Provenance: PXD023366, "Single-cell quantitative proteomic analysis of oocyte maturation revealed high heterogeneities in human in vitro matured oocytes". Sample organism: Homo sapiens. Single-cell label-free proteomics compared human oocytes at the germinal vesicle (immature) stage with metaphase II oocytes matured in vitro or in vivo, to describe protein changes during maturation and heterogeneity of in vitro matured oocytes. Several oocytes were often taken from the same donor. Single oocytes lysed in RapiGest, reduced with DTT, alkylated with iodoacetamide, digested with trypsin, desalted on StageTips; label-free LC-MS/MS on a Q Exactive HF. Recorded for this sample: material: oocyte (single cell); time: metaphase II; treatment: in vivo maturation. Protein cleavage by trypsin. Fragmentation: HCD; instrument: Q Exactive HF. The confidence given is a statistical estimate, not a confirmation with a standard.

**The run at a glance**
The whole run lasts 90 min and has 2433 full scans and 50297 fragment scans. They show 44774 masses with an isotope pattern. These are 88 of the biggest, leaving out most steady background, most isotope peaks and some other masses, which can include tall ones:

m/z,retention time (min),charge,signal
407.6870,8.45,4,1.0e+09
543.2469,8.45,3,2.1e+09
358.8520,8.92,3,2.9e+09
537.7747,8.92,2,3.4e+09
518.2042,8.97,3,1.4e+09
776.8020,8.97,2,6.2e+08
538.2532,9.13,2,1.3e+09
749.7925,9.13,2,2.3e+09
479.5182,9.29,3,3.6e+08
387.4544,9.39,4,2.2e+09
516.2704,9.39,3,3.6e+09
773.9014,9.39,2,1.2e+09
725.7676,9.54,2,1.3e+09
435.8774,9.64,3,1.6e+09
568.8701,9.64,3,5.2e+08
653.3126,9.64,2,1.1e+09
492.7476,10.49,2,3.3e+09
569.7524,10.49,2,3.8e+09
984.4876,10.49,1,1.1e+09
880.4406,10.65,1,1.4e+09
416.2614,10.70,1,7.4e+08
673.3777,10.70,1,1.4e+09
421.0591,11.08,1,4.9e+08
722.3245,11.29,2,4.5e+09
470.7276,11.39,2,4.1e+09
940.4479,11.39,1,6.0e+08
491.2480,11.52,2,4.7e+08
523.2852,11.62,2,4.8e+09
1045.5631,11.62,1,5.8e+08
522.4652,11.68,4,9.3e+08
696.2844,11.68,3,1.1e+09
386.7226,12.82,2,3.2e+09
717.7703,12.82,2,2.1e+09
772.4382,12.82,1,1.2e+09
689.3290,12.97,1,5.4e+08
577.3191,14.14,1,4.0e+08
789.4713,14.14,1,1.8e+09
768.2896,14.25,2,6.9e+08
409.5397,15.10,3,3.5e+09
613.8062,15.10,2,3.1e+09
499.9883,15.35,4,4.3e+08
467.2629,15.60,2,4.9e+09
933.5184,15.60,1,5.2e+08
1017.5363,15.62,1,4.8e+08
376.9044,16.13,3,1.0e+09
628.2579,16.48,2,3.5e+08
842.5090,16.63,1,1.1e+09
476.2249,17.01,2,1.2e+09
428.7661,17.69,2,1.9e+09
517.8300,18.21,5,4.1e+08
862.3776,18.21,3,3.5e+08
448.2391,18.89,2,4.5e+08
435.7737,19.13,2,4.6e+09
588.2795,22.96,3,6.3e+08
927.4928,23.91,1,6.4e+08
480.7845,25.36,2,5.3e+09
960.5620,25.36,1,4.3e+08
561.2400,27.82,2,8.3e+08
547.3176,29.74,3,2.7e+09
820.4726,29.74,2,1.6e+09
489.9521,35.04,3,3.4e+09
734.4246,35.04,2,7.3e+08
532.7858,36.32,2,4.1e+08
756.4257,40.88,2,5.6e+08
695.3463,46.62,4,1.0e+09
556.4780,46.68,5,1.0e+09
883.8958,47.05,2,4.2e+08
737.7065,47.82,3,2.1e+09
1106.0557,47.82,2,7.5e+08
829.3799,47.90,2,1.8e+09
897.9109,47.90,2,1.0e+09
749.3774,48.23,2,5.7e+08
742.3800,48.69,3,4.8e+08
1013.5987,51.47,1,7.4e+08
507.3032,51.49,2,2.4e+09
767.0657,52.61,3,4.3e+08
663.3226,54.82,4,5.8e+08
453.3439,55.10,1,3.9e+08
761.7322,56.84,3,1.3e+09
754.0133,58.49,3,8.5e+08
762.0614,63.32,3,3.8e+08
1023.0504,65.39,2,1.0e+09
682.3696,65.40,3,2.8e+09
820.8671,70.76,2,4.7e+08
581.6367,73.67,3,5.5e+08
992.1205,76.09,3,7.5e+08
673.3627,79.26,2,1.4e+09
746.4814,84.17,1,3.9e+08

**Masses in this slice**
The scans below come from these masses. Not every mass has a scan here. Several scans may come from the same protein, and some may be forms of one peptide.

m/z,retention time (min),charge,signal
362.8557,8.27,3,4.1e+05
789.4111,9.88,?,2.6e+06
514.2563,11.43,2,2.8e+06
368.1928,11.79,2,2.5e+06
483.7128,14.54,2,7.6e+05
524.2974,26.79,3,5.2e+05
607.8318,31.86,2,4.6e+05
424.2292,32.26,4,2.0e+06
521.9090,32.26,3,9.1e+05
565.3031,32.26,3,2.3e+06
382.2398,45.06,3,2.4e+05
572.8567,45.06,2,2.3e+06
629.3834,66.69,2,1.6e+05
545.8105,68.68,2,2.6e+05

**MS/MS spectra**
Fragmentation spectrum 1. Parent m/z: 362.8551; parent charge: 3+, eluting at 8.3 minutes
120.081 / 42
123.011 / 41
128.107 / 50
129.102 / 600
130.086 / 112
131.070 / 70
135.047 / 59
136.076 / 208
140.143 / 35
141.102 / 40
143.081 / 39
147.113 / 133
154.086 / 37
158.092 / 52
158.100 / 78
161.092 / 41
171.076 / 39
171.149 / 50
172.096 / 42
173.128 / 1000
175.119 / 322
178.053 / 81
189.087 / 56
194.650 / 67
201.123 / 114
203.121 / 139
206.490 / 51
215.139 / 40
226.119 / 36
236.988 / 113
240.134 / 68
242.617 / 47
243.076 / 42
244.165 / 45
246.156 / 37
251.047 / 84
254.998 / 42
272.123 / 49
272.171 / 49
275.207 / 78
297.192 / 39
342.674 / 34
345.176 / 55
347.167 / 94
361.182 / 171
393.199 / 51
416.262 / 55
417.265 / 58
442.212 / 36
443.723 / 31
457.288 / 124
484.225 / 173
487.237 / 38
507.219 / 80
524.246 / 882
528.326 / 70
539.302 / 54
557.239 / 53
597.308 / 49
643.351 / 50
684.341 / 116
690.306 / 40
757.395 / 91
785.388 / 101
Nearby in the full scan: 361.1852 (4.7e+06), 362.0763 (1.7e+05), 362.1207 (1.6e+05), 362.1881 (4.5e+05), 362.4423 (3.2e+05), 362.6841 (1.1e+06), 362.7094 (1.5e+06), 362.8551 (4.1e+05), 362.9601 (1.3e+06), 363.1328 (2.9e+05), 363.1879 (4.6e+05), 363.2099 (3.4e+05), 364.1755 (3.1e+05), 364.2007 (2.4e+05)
Putative peptide: ISTTSIHGDR, probability 99%
Protein: Probable ATP-dependent RNA helicase DDX4 (DDX4, Q9NQI0)
Ion assignments:
120.081 / 42 <?>
123.011 / 41 <?>
128.107 / 50 <?>
129.102 / 600 <?>
130.086 / 112 <?>
131.070 / 70 <?>
135.047 / 59 <?>
136.076 / 208 <?>
140.143 / 35 <?>
141.102 / 40 <?>
143.081 / 39 <?>
147.113 / 133 <?>
154.086 / 37 <?>
158.092 / 52 <y1-NH3>
158.100 / 78 <?>
161.092 / 41 <?>
171.076 / 39 <?>
171.149 / 50 <?>
172.096 / 42 <?>
173.128 / 1000 <a2>
175.119 / 322 <y1>
178.053 / 81 <?>
189.087 / 56 <?>
194.650 / 67 <?>
201.123 / 114 <b2>
203.121 / 139 <?>
206.490 / 51 <?>
215.139 / 40 <?>
226.119 / 36 <?>
236.988 / 113 <?>
240.134 / 68 <?>
242.617 / 47 <y4 2+>
243.076 / 42 <?>
244.165 / 45 <?>
246.156 / 37 <?>
251.047 / 84 <?>
254.998 / 42 <?>
272.123 / 49 <?>
272.171 / 49 <?>
275.207 / 78 <?>
297.192 / 39 <?>
342.674 / 34 <y6 2+>
345.176 / 55 <?>
347.167 / 94 <y3>
361.182 / 171 <?>
393.199 / 51 <y7 2+>
416.262 / 55 <?>
417.265 / 58 <?>
442.212 / 36 <?>
443.723 / 31 <y8 2+>
457.288 / 124 <?>
484.225 / 173 <y4>
487.237 / 38 <y9 2+>
507.219 / 80 <?>
524.246 / 882 <?>
528.326 / 70 <?>
539.302 / 54 <?>
557.239 / 53 <?>
597.308 / 49 <y5>
643.351 / 50 <?>
684.341 / 116 <y6>
690.306 / 40 <?>
757.395 / 91 <?>
785.388 / 101 <y7>

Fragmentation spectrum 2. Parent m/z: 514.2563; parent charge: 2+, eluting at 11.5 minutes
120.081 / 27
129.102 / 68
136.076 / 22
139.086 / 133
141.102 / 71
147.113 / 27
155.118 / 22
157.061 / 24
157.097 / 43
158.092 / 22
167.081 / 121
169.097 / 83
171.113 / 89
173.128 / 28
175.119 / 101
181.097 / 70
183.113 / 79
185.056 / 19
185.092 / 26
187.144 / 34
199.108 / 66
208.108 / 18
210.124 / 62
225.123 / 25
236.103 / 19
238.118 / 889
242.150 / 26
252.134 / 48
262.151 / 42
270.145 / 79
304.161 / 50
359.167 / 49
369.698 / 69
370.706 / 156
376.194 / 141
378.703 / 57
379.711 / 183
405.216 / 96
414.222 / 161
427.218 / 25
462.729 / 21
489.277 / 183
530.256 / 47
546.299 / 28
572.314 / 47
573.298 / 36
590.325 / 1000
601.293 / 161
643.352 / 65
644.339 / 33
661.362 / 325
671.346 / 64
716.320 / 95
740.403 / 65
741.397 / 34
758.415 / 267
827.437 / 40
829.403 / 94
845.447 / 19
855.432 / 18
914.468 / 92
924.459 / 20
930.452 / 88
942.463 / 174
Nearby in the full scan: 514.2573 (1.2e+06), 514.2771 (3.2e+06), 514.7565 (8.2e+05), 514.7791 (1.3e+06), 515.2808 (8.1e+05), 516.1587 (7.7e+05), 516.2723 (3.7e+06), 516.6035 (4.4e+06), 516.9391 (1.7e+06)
Putative peptide: PTLDAPEER, probability 90%
Protein: Importin subunit alpha-8 (KPNA7, A9QM74)
Ion assignments:
120.081 / 27 <?>
129.102 / 68 <?>
136.076 / 22 <?>
139.086 / 133 <?>
141.102 / 71 <?>
147.113 / 27 <?>
155.118 / 22 <?>
157.061 / 24 <?>
157.097 / 43 <?>
158.092 / 22 <y1-NH3>
167.081 / 121 <?>
169.097 / 83 <?>
171.113 / 89 <a2>
173.128 / 28 <?>
175.119 / 101 <y1>
181.097 / 70 <b2-H2O>
183.113 / 79 <?>
185.056 / 19 <?>
185.092 / 26 <?>
187.144 / 34 <?>
199.108 / 66 <b2>
208.108 / 18 <?>
210.124 / 62 <?>
225.123 / 25 <?>
236.103 / 19 <?>
238.118 / 889 <?>
242.150 / 26 <?>
252.134 / 48 <?>
262.151 / 42 <?>
270.145 / 79 <?>
304.161 / 50 <y2>
359.167 / 49 <?>
369.698 / 69 <?>
370.706 / 156 <?>
376.194 / 141 <?>
378.703 / 57 <?>
379.711 / 183 <?>
405.216 / 96 <?>
414.222 / 161 <?>
427.218 / 25 <b4>
462.729 / 21 <?>
489.277 / 183 <?>
530.256 / 47 <y4>
546.299 / 28 <?>
572.314 / 47 <?>
573.298 / 36 <?>
590.325 / 1000 <?>
601.293 / 161 <y5>
643.352 / 65 <?>
644.339 / 33 <?>
661.362 / 325 <?>
671.346 / 64 <?>
716.320 / 95 <y6>
740.403 / 65 <?>
741.397 / 34 <?>
758.415 / 267 <?>
827.437 / 40 <?>
829.403 / 94 <y7>
845.447 / 19 <?>
855.432 / 18 <?>
914.468 / 92 <?>
924.459 / 20 <?>
930.452 / 88 <y8>
942.463 / 174 <?>

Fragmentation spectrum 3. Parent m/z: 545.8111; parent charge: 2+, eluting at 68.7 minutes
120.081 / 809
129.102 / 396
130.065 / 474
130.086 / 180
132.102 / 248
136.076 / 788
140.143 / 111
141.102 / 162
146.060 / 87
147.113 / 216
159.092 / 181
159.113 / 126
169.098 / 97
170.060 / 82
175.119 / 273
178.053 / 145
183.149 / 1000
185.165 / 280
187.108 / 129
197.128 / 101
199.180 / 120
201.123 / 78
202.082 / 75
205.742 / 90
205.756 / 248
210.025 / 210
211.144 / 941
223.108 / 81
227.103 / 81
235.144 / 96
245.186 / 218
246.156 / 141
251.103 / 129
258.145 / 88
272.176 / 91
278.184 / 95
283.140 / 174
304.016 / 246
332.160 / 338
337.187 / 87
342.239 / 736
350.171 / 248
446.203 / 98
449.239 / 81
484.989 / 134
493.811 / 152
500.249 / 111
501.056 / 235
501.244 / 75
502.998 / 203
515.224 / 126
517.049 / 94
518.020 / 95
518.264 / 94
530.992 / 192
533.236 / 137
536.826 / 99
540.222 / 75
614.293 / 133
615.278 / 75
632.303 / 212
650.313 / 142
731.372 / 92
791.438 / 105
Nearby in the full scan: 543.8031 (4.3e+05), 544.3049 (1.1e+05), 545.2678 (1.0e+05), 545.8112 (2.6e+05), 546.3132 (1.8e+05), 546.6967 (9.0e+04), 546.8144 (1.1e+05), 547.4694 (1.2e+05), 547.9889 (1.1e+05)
Putative peptide: VSYVNSVPLL, probability 99%
Protein: Oocyte-secreted protein 4A (OOSP4A, A0A2R8YFL7)
Ion assignments:
120.081 / 809 <?>
129.102 / 396 <?>
130.065 / 474 <?>
130.086 / 180 <?>
132.102 / 248 <y1>
136.076 / 788 <Y immonium>
140.143 / 111 <?>
141.102 / 162 <?>
146.060 / 87 <?>
147.113 / 216 <?>
159.092 / 181 <?>
159.113 / 126 <a2>
169.098 / 97 <b2-H2O>
170.060 / 82 <?>
175.119 / 273 <?>
178.053 / 145 <?>
183.149 / 1000 <?>
185.165 / 280 <?>
187.108 / 129 <b2>
197.128 / 101 <?>
199.180 / 120 <?>
201.123 / 78 <?>
202.082 / 75 <?>
205.742 / 90 <?>
205.756 / 248 <?>
210.025 / 210 <?>
211.144 / 941 <?>
223.108 / 81 <?>
227.103 / 81 <?>
235.144 / 96 <?>
245.186 / 218 <y2>
246.156 / 141 <?>
251.103 / 129 <?>
258.145 / 88 <?>
272.176 / 91 <?>
278.184 / 95 <?>
283.140 / 174 <?>
304.016 / 246 <?>
332.160 / 338 <b3-H2O>
337.187 / 87 <?>
342.239 / 736 <y3>
350.171 / 248 <b3>
446.203 / 98 <?>
449.239 / 81 <b4>
484.989 / 134 <?>
493.811 / 152 <?>
500.249 / 111 <?>
501.056 / 235 <?>
501.244 / 75 <?>
502.998 / 203 <?>
515.224 / 126 <?>
517.049 / 94 <?>
518.020 / 95 <?>
518.264 / 94 <?>
530.992 / 192 <?>
533.236 / 137 <?>
536.826 / 99 <?>
540.222 / 75 <?>
614.293 / 133 <?>
615.278 / 75 <?>
632.303 / 212 <b6-H2O>
650.313 / 142 <b6>
731.372 / 92 <b7-H2O>
791.438 / 105 <?>

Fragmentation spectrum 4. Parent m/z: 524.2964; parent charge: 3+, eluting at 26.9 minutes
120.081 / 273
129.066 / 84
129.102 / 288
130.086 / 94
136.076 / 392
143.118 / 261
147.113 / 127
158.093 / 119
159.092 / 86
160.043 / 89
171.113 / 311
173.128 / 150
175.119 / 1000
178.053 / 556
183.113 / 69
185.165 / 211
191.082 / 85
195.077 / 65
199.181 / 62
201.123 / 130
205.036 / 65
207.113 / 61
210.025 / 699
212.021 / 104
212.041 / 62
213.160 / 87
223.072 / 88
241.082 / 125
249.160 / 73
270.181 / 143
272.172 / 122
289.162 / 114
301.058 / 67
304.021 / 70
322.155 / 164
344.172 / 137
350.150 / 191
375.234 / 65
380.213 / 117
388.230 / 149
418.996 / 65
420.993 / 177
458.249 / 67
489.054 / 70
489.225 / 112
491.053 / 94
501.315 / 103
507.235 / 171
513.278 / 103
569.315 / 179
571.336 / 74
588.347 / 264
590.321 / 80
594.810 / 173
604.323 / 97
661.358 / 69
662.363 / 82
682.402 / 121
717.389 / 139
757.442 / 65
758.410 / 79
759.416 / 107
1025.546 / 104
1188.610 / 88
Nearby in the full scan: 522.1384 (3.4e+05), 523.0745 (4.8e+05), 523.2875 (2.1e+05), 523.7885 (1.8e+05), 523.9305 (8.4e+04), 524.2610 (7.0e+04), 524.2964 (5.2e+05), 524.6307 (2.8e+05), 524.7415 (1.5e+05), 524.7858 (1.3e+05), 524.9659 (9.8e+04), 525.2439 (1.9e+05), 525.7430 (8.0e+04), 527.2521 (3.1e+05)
Putative peptide: AVVIYGGTQLGHSIR, probability 99%
Protein: Probable ATP-dependent RNA helicase DDX4 (DDX4, Q9NQI0)
Ion assignments:
120.081 / 273 <?>
129.066 / 84 <?>
129.102 / 288 <?>
130.086 / 94 <?>
136.076 / 392 <Y immonium>
143.118 / 261 <a2>
147.113 / 127 <?>
158.093 / 119 <y1-NH3>
159.092 / 86 <?>
160.043 / 89 <?>
171.113 / 311 <b2>
173.128 / 150 <?>
175.119 / 1000 <y1>
178.053 / 556 <?>
183.113 / 69 <?>
185.165 / 211 <?>
191.082 / 85 <?>
195.077 / 65 <?>
199.181 / 62 <?>
201.123 / 130 <?>
205.036 / 65 <?>
207.113 / 61 <?>
210.025 / 699 <?>
212.021 / 104 <?>
212.041 / 62 <?>
213.160 / 87 <?>
223.072 / 88 <?>
241.082 / 125 <?>
249.160 / 73 <?>
270.181 / 143 <b3>
272.172 / 122 <?>
289.162 / 114 <?>
301.058 / 67 <?>
304.021 / 70 <?>
322.155 / 164 <?>
344.172 / 137 <?>
350.150 / 191 <?>
375.234 / 65 <y3>
380.213 / 117 <?>
388.230 / 149 <?>
418.996 / 65 <?>
420.993 / 177 <?>
458.249 / 67 <?>
489.054 / 70 <?>
489.225 / 112 <?>
491.053 / 94 <?>
501.315 / 103 <?>
507.235 / 171 <?>
513.278 / 103 <y10 2+>
569.315 / 179 <y5>
571.336 / 74 <?>
588.347 / 264 <?>
590.321 / 80 <?>
594.810 / 173 <y11 2+>
604.323 / 97 <?>
661.358 / 69 <?>
662.363 / 82 <?>
682.402 / 121 <y6>
717.389 / 139 <?>
757.442 / 65 <?>
758.410 / 79 <?>
759.416 / 107 <?>
1025.546 / 104 <y10>
1188.610 / 88 <y11>

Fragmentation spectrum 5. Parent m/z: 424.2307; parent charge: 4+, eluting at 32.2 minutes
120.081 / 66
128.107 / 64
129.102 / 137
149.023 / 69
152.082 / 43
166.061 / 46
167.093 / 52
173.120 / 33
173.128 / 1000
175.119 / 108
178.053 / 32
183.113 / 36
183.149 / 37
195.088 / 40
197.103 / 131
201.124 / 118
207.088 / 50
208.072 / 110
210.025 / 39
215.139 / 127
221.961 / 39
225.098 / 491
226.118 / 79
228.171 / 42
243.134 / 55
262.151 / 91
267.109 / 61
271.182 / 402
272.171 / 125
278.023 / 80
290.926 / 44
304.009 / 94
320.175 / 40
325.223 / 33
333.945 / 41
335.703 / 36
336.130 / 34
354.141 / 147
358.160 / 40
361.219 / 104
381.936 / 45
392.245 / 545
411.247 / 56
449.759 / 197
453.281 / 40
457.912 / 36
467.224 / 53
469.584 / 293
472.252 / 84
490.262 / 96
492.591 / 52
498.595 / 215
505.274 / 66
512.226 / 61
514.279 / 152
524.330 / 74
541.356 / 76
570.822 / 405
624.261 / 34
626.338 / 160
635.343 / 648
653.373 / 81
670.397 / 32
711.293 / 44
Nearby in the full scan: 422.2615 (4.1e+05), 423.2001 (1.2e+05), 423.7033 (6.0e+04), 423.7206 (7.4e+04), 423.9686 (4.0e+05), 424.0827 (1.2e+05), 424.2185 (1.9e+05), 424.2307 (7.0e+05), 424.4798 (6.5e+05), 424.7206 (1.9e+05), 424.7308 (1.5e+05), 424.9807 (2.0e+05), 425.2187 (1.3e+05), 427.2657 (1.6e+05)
Putative peptide: SLSHELEDLEIRPR, probability 90%
Protein: Oocyte-secreted protein 4A (OOSP4A, A0A2R8YFL7)
Ion assignments:
120.081 / 66 <?>
128.107 / 64 <?>
129.102 / 137 <?>
149.023 / 69 <?>
152.082 / 43 <?>
166.061 / 46 <?>
167.093 / 52 <?>
173.120 / 33 <?>
173.128 / 1000 <a2>
175.119 / 108 <y1>
178.053 / 32 <?>
183.113 / 36 <b2-H2O>
183.149 / 37 <?>
195.088 / 40 <?>
197.103 / 131 <internal SH-CO>
201.124 / 118 <b2>
207.088 / 50 <internal SH-H2O>
208.072 / 110 <?>
210.025 / 39 <?>
215.139 / 127 <internal EL-CO>
221.961 / 39 <?>
225.098 / 491 <internal SH>
226.118 / 79 <?>
228.171 / 42 <?>
243.134 / 55 <internal EL>
262.151 / 91 <?>
267.109 / 61 <internal HE>
271.182 / 402 <y4 2+>
272.171 / 125 <y2>
278.023 / 80 <?>
290.926 / 44 <?>
304.009 / 94 <?>
320.175 / 40 <?>
325.223 / 33 <?>
333.945 / 41 <?>
335.703 / 36 <y5 2+>
336.130 / 34 <internal SHE-H2O>
354.141 / 147 <internal SHE>
358.160 / 40 <internal LED>
361.219 / 104 <?>
381.936 / 45 <?>
392.245 / 545 <y6 2+>
411.247 / 56 <y3-NH3>
449.759 / 197 <y7 2+>
453.281 / 40 <?>
457.912 / 36 <?>
467.224 / 53 <internal LSHE>
469.584 / 293 <y11 3+>
472.252 / 84 <?>
490.262 / 96 <?>
492.591 / 52 <?>
498.595 / 215 <y12 3+>
505.274 / 66 <y8-H2O 2+>
512.226 / 61 <?>
514.279 / 152 <y8 2+>
524.330 / 74 <y4-NH3>
541.356 / 76 <y4>
570.822 / 405 <y9 2+>
624.261 / 34 <?>
626.338 / 160 <y10-H2O 2+>
635.343 / 648 <y10 2+>
653.373 / 81 <y5-NH3>
670.397 / 32 <y5>
711.293 / 44 <?>

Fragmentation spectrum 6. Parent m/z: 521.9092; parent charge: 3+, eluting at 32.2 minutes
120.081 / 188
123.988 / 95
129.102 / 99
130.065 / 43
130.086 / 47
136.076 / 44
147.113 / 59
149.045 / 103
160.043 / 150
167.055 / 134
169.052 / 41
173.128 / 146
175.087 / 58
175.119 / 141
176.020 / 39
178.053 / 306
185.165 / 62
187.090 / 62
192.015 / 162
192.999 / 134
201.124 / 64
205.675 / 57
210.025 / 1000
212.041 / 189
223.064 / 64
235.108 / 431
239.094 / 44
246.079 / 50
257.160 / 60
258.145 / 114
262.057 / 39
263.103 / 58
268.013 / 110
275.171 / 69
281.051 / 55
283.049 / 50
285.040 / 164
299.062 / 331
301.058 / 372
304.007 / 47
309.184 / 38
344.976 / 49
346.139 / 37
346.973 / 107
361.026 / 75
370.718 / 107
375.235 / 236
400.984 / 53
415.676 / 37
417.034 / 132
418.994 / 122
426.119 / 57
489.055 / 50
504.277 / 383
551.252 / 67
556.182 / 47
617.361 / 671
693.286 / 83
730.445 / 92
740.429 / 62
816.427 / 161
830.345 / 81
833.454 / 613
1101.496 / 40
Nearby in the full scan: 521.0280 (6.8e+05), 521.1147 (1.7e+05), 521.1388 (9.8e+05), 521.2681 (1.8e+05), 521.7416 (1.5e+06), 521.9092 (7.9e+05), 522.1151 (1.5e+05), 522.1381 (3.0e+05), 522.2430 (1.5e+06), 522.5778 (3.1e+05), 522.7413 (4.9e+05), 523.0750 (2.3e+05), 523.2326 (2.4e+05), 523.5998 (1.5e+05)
Putative peptide: DFTVSALHGDMDQK, probability 90%
Protein: Eukaryotic initiation factor 4A-II (EIF4A2, Q14240)
Ion assignments:
120.081 / 188 <F immonium>
123.988 / 95 <?>
129.102 / 99 <y1-H2O>
130.065 / 43 <?>
130.086 / 47 <y1-NH3>
136.076 / 44 <?>
147.113 / 59 <y1>
149.045 / 103 <?>
160.043 / 150 <?>
167.055 / 134 <?>
169.052 / 41 <?>
173.128 / 146 <?>
175.087 / 58 <?>
175.119 / 141 <?>
176.020 / 39 <?>
178.053 / 306 <?>
185.165 / 62 <?>
187.090 / 62 <y3-NH3 2+>
192.015 / 162 <?>
192.999 / 134 <?>
201.124 / 64 <?>
205.675 / 57 <?>
210.025 / 1000 <?>
212.041 / 189 <?>
223.064 / 64 <?>
235.108 / 431 <a2>
239.094 / 44 <?>
246.079 / 50 <?>
257.160 / 60 <y2-H2O>
258.145 / 114 <y2-NH3>
262.057 / 39 <?>
263.103 / 58 <b2>
268.013 / 110 <?>
275.171 / 69 <y2>
281.051 / 55 <?>
283.049 / 50 <?>
285.040 / 164 <?>
299.062 / 331 <?>
301.058 / 372 <?>
304.007 / 47 <?>
309.184 / 38 <?>
344.976 / 49 <?>
346.139 / 37 <b3-H2O>
346.973 / 107 <?>
361.026 / 75 <?>
370.718 / 107 <?>
375.235 / 236 <?>
400.984 / 53 <?>
415.676 / 37 <y7 2+>
417.034 / 132 <?>
418.994 / 122 <?>
426.119 / 57 <?>
489.055 / 50 <?>
504.277 / 383 <?>
551.252 / 67 <y10 2+>
556.182 / 47 <?>
617.361 / 671 <?>
693.286 / 83 <y6>
730.445 / 92 <?>
740.429 / 62 <?>
816.427 / 161 <?>
830.345 / 81 <y7>
833.454 / 613 <?>
1101.496 / 40 <y10>

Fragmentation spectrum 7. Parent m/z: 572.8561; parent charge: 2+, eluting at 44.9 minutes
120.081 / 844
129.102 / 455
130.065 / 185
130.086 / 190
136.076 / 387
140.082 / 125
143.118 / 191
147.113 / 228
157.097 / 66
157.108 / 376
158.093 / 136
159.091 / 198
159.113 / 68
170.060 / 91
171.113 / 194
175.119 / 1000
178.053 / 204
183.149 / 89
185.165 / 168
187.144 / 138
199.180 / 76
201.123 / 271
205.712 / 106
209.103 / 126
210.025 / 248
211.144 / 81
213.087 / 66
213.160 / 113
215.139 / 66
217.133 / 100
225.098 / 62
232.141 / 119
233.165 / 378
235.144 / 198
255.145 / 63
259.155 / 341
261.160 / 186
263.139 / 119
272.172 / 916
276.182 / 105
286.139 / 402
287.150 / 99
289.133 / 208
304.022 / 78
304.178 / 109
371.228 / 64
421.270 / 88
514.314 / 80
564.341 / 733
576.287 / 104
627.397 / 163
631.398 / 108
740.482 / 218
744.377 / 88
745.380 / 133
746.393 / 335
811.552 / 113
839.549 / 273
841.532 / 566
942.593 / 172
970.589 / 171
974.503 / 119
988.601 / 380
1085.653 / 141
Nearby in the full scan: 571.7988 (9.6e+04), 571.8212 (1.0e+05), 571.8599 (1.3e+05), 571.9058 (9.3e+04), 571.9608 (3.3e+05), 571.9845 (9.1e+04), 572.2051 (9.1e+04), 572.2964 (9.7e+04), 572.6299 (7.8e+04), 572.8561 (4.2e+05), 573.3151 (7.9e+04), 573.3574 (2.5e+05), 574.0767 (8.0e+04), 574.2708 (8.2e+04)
Putative peptide: RFPIILVMR, probability 99%
Protein: Oocyte-secreted protein 4A (OOSP4A, A0A2R8YFL7)
Ion assignments:
120.081 / 844 <F immonium>
129.102 / 455 <?>
130.065 / 185 <?>
130.086 / 190 <?>
136.076 / 387 <?>
140.082 / 125 <?>
143.118 / 191 <?>
147.113 / 228 <?>
157.097 / 66 <?>
157.108 / 376 <y1-H2O>
158.093 / 136 <y1-NH3>
159.091 / 198 <?>
159.113 / 68 <?>
170.060 / 91 <?>
171.113 / 194 <?>
175.119 / 1000 <y1>
178.053 / 204 <?>
183.149 / 89 <?>
185.165 / 168 <?>
187.144 / 138 <?>
199.180 / 76 <?>
201.123 / 271 <?>
205.712 / 106 <?>
209.103 / 126 <?>
210.025 / 248 <?>
211.144 / 81 <?>
213.087 / 66 <?>
213.160 / 113 <?>
215.139 / 66 <?>
217.133 / 100 <?>
225.098 / 62 <?>
232.141 / 119 <?>
233.165 / 378 <?>
235.144 / 198 <?>
255.145 / 63 <?>
259.155 / 341 <?>
261.160 / 186 <?>
263.139 / 119 <?>
272.172 / 916 <?>
276.182 / 105 <a2>
286.139 / 402 <?>
287.150 / 99 <b2-NH3>
289.133 / 208 <y2-NH3>
304.022 / 78 <?>
304.178 / 109 <b2>
371.228 / 64 <?>
421.270 / 88 <y7 2+>
514.314 / 80 <b4>
564.341 / 733 <precursor-NH3 2+>
576.287 / 104 <?>
627.397 / 163 <b5>
631.398 / 108 <y5>
740.482 / 218 <b6>
744.377 / 88 <?>
745.380 / 133 <?>
746.393 / 335 <?>
811.552 / 113 <a7>
839.549 / 273 <b7>
841.532 / 566 <y7>
942.593 / 172 <a8>
970.589 / 171 <b8>
974.503 / 119 <?>
988.601 / 380 <y8>
1085.653 / 141 <?>

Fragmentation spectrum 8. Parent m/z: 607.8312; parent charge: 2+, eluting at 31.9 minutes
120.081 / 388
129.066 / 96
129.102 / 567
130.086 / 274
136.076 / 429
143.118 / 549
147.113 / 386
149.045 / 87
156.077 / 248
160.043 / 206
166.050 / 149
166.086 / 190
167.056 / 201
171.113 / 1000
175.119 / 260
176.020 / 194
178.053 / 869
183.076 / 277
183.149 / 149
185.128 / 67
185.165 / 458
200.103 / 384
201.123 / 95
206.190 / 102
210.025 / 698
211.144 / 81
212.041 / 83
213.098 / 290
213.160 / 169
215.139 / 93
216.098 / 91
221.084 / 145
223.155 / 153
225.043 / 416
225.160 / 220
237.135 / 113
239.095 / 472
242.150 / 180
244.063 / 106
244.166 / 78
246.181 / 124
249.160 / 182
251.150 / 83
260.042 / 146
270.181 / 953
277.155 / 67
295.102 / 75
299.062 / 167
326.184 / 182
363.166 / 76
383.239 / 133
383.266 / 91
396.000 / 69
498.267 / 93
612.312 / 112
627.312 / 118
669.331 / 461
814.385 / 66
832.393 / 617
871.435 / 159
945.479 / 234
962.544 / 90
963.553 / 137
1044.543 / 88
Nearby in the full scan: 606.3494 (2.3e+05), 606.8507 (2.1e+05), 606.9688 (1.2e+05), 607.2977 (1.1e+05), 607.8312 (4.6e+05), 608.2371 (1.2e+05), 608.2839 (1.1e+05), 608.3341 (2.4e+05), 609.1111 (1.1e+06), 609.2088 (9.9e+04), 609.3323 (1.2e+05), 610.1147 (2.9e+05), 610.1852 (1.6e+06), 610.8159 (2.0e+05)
Against scan 4, this peptide measures about 356.22 Da lighter. The peaks in common include scan 4's b2 and b3. Shifted by that mass: scan 4's y5 to 213.098 (y2 here), y6 to 326.184 (y3 here), y10 to 669.331 (y7 here), y11 to 832.393 (y8 here).
Putative peptide: AVVIYGGTQLGH, probability 99%
Protein: Probable ATP-dependent RNA helicase DDX4 (DDX4, Q9NQI0)
Ion assignments:
120.081 / 388 <?>
129.066 / 96 <?>
129.102 / 567 <?>
130.086 / 274 <?>
136.076 / 429 <Y immonium>
143.118 / 549 <a2>
147.113 / 386 <?>
149.045 / 87 <?>
156.077 / 248 <y1>
160.043 / 206 <?>
166.050 / 149 <?>
166.086 / 190 <?>
167.056 / 201 <?>
171.113 / 1000 <b2>
175.119 / 260 <?>
176.020 / 194 <?>
178.053 / 869 <?>
183.076 / 277 <?>
183.149 / 149 <?>
185.128 / 67 <?>
185.165 / 458 <?>
200.103 / 384 <?>
201.123 / 95 <?>
206.190 / 102 <?>
210.025 / 698 <?>
211.144 / 81 <?>
212.041 / 83 <?>
213.098 / 290 <y2>
213.160 / 169 <?>
215.139 / 93 <?>
216.098 / 91 <internal GGT>
221.084 / 145 <?>
223.155 / 153 <?>
225.043 / 416 <?>
225.160 / 220 <?>
237.135 / 113 <?>
239.095 / 472 <?>
242.150 / 180 <?>
244.063 / 106 <?>
244.166 / 78 <?>
246.181 / 124 <?>
249.160 / 182 <?>
251.150 / 83 <?>
260.042 / 146 <?>
270.181 / 953 <b3>
277.155 / 67 <?>
295.102 / 75 <?>
299.062 / 167 <?>
326.184 / 182 <y3>
363.166 / 76 <?>
383.239 / 133 <?>
383.266 / 91 <b4>
396.000 / 69 <?>
498.267 / 93 <?>
612.312 / 112 <y6>
627.312 / 118 <?>
669.331 / 461 <y7>
814.385 / 66 <y8-H2O>
832.393 / 617 <y8>
871.435 / 159 <?>
945.479 / 234 <y9>
962.544 / 90 <?>
963.553 / 137 <?>
1044.543 / 88 <y10>

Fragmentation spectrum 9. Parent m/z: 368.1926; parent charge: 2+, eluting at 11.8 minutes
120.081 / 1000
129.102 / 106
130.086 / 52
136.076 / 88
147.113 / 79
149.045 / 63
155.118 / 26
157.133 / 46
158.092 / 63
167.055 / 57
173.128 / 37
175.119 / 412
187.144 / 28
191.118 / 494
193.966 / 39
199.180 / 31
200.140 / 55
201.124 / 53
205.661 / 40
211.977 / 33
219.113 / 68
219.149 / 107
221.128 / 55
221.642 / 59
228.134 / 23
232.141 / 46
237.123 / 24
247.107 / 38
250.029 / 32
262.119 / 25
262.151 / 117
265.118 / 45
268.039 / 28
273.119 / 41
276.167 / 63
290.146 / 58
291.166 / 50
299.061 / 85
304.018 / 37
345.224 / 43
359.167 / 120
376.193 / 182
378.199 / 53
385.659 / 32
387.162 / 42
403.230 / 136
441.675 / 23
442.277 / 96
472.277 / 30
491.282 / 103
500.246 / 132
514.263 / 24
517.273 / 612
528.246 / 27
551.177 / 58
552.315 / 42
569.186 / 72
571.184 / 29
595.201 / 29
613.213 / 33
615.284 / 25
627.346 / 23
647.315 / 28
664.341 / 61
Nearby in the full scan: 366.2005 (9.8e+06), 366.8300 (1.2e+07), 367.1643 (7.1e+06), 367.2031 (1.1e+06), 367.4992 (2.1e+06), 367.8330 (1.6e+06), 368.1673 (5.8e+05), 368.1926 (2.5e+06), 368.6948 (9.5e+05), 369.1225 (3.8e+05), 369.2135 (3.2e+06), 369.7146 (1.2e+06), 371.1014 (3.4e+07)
Putative peptide: AFGVGER, probability 50% or AFAVDGR, probability 10% or something unlisted, probability 40%
The fragments do not clearly separate these candidates.
Ion assignments (best match):
120.081 / 1000 <F immonium>
129.102 / 106 <?>
130.086 / 52 <?>
136.076 / 88 <?>
147.113 / 79 <?>
149.045 / 63 <?>
155.118 / 26 <?>
157.133 / 46 <?>
158.092 / 63 <y1-NH3>
167.055 / 57 <?>
173.128 / 37 <?>
175.119 / 412 <y1>
187.144 / 28 <?>
191.118 / 494 <a2>
193.966 / 39 <?>
199.180 / 31 <?>
200.140 / 55 <?>
201.124 / 53 <?>
205.661 / 40 <?>
211.977 / 33 <?>
219.113 / 68 <b2>
219.149 / 107 <?>
221.128 / 55 <?>
221.642 / 59 <?>
228.134 / 23 <?>
232.141 / 46 <?>
237.123 / 24 <?>
247.107 / 38 <?>
250.029 / 32 <?>
262.119 / 25 <?>
262.151 / 117 <?>
265.118 / 45 <?>
268.039 / 28 <?>
273.119 / 41 <?>
276.167 / 63 <?>
290.146 / 58 <?>
291.166 / 50 <?>
299.061 / 85 <?>
304.018 / 37 <?>
345.224 / 43 <?>
359.167 / 120 <?>
376.193 / 182 <?>
378.199 / 53 <?>
385.659 / 32 <?>
387.162 / 42 <?>
403.230 / 136 <?>
441.675 / 23 <?>
442.277 / 96 <?>
472.277 / 30 <?>
491.282 / 103 <?>
500.246 / 132 <y5-NH3>
514.263 / 24 <?>
517.273 / 612 <y5>
528.246 / 27 <?>
551.177 / 58 <?>
552.315 / 42 <?>
569.186 / 72 <?>
571.184 / 29 <?>
595.201 / 29 <?>
613.213 / 33 <?>
615.284 / 25 <?>
627.346 / 23 <?>
647.315 / 28 <y6-NH3>
664.341 / 61 <y6>

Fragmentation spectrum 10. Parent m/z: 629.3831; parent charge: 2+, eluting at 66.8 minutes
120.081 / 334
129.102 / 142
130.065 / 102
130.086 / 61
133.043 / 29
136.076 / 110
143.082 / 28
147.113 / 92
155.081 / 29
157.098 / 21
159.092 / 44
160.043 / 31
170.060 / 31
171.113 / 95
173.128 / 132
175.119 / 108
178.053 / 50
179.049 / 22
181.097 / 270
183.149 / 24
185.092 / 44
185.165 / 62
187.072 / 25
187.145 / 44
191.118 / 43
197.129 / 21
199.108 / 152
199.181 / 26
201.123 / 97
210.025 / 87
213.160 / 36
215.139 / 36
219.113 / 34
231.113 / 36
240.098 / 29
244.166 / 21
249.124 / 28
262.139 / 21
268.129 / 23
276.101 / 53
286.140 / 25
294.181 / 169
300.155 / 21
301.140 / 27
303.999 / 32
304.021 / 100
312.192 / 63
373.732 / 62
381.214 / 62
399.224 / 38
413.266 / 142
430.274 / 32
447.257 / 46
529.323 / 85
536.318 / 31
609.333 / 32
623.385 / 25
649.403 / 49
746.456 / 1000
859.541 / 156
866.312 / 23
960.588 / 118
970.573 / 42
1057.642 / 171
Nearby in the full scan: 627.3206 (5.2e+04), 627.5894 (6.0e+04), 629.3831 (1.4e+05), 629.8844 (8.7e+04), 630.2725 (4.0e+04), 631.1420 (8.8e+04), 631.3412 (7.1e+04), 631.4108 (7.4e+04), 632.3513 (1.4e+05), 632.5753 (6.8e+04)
Putative peptide: ISPTLPITFLR, probability 99%
Protein: Importin subunit alpha-8 (KPNA7, A9QM74)
Ion assignments:
120.081 / 334 <F immonium>
129.102 / 142 <?>
130.065 / 102 <?>
130.086 / 61 <?>
133.043 / 29 <?>
136.076 / 110 <?>
143.082 / 28 <?>
147.113 / 92 <?>
155.081 / 29 <?>
157.098 / 21 <internal SP-CO>
159.092 / 44 <?>
160.043 / 31 <?>
170.060 / 31 <?>
171.113 / 95 <internal PT-CO>
173.128 / 132 <a2>
175.119 / 108 <y1>
178.053 / 50 <?>
179.049 / 22 <?>
181.097 / 270 <internal PT-H2O>
183.149 / 24 <?>
185.092 / 44 <internal SP>
185.165 / 62 <?>
187.072 / 25 <?>
187.145 / 44 <internal TL-CO>
191.118 / 43 <?>
197.129 / 21 <internal TL-H2O>
199.108 / 152 <internal PT>
199.181 / 26 <?>
201.123 / 97 <b2>
210.025 / 87 <?>
213.160 / 36 <?>
215.139 / 36 <internal TL>
219.113 / 34 <?>
231.113 / 36 <internal TF-H2O>
240.098 / 29 <?>
244.166 / 21 <?>
249.124 / 28 <internal TF>
262.139 / 21 <?>
268.129 / 23 <internal SPT-H2O>
276.101 / 53 <?>
286.140 / 25 <internal SPT>
294.181 / 169 <internal PTL-H2O>
300.155 / 21 <?>
301.140 / 27 <?>
303.999 / 32 <?>
304.021 / 100 <?>
312.192 / 63 <internal PTL>
373.732 / 62 <y6 2+>
381.214 / 62 <b4-H2O>
399.224 / 38 <b4>
413.266 / 142 <?>
430.274 / 32 <y7 2+>
447.257 / 46 <?>
529.323 / 85 <y9 2+>
536.318 / 31 <y4>
609.333 / 32 <?>
623.385 / 25 <?>
649.403 / 49 <y5>
746.456 / 1000 <y6>
859.541 / 156 <y7>
866.312 / 23 <?>
960.588 / 118 <y8>
970.573 / 42 <?>
1057.642 / 171 <y9>

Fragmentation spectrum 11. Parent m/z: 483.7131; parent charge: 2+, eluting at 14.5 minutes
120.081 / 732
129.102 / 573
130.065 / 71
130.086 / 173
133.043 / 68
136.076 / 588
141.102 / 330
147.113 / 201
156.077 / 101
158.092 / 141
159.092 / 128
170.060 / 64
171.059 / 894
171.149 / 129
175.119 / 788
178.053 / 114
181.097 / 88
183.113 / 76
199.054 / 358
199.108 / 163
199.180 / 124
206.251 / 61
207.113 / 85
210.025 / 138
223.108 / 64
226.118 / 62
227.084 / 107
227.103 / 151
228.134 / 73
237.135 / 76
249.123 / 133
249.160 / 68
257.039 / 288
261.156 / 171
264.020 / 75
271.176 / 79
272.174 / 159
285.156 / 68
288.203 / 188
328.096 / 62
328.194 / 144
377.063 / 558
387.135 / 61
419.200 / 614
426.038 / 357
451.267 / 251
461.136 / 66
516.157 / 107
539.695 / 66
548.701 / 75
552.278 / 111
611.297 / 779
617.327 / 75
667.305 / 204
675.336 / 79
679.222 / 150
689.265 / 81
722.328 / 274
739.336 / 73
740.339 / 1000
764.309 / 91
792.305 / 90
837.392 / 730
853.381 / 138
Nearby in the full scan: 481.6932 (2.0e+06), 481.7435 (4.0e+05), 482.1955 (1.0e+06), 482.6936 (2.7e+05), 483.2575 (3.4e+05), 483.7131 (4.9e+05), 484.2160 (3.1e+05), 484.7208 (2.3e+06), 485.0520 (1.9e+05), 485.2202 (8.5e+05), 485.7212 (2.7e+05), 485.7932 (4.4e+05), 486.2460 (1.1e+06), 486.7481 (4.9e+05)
Putative peptide: unidentified

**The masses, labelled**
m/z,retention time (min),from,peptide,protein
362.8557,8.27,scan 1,ISTTSIHGDR,DDX4
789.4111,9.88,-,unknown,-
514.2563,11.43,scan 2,PTLDAPEER,KPNA7
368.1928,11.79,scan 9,AFGVGER (only a guess),-
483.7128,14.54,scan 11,unknown,-
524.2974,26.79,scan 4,AVVIYGGTQLGHSIR,DDX4
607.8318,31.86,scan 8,AVVIYGGTQLGH,DDX4
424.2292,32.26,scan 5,SLSHELEDLEIRPR,OOSP4A
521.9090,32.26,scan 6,DFTVSALHGDMDQK,EIF4A2
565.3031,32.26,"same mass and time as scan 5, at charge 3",SLSHELEDLEIRPR,OOSP4A
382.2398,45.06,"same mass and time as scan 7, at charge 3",RFPIILVMR,OOSP4A
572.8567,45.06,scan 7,RFPIILVMR,OOSP4A
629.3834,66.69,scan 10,ISPTLPITFLR,KPNA7
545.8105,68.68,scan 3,VSYVNSVPLL,OOSP4A

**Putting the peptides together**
- Scans 1, 4 and 8: 3 peptides of Probable ATP-dependent RNA helicase DDX4 (DDX4, Q9NQI0). These scans cover residues 396-410 and 565-574 of its 724 residues.
- Scans 2 and 10: 2 peptides of Importin subunit alpha-8 (KPNA7, A9QM74). These scans cover residues 2-10 and 207-217 of its 516 residues.
- Scans 3, 5 and 7: 3 peptides of Oocyte-secreted protein 4A (OOSP4A, A0A2R8YFL7). These scans cover residues 116-124 and 143-166 of its 184 residues.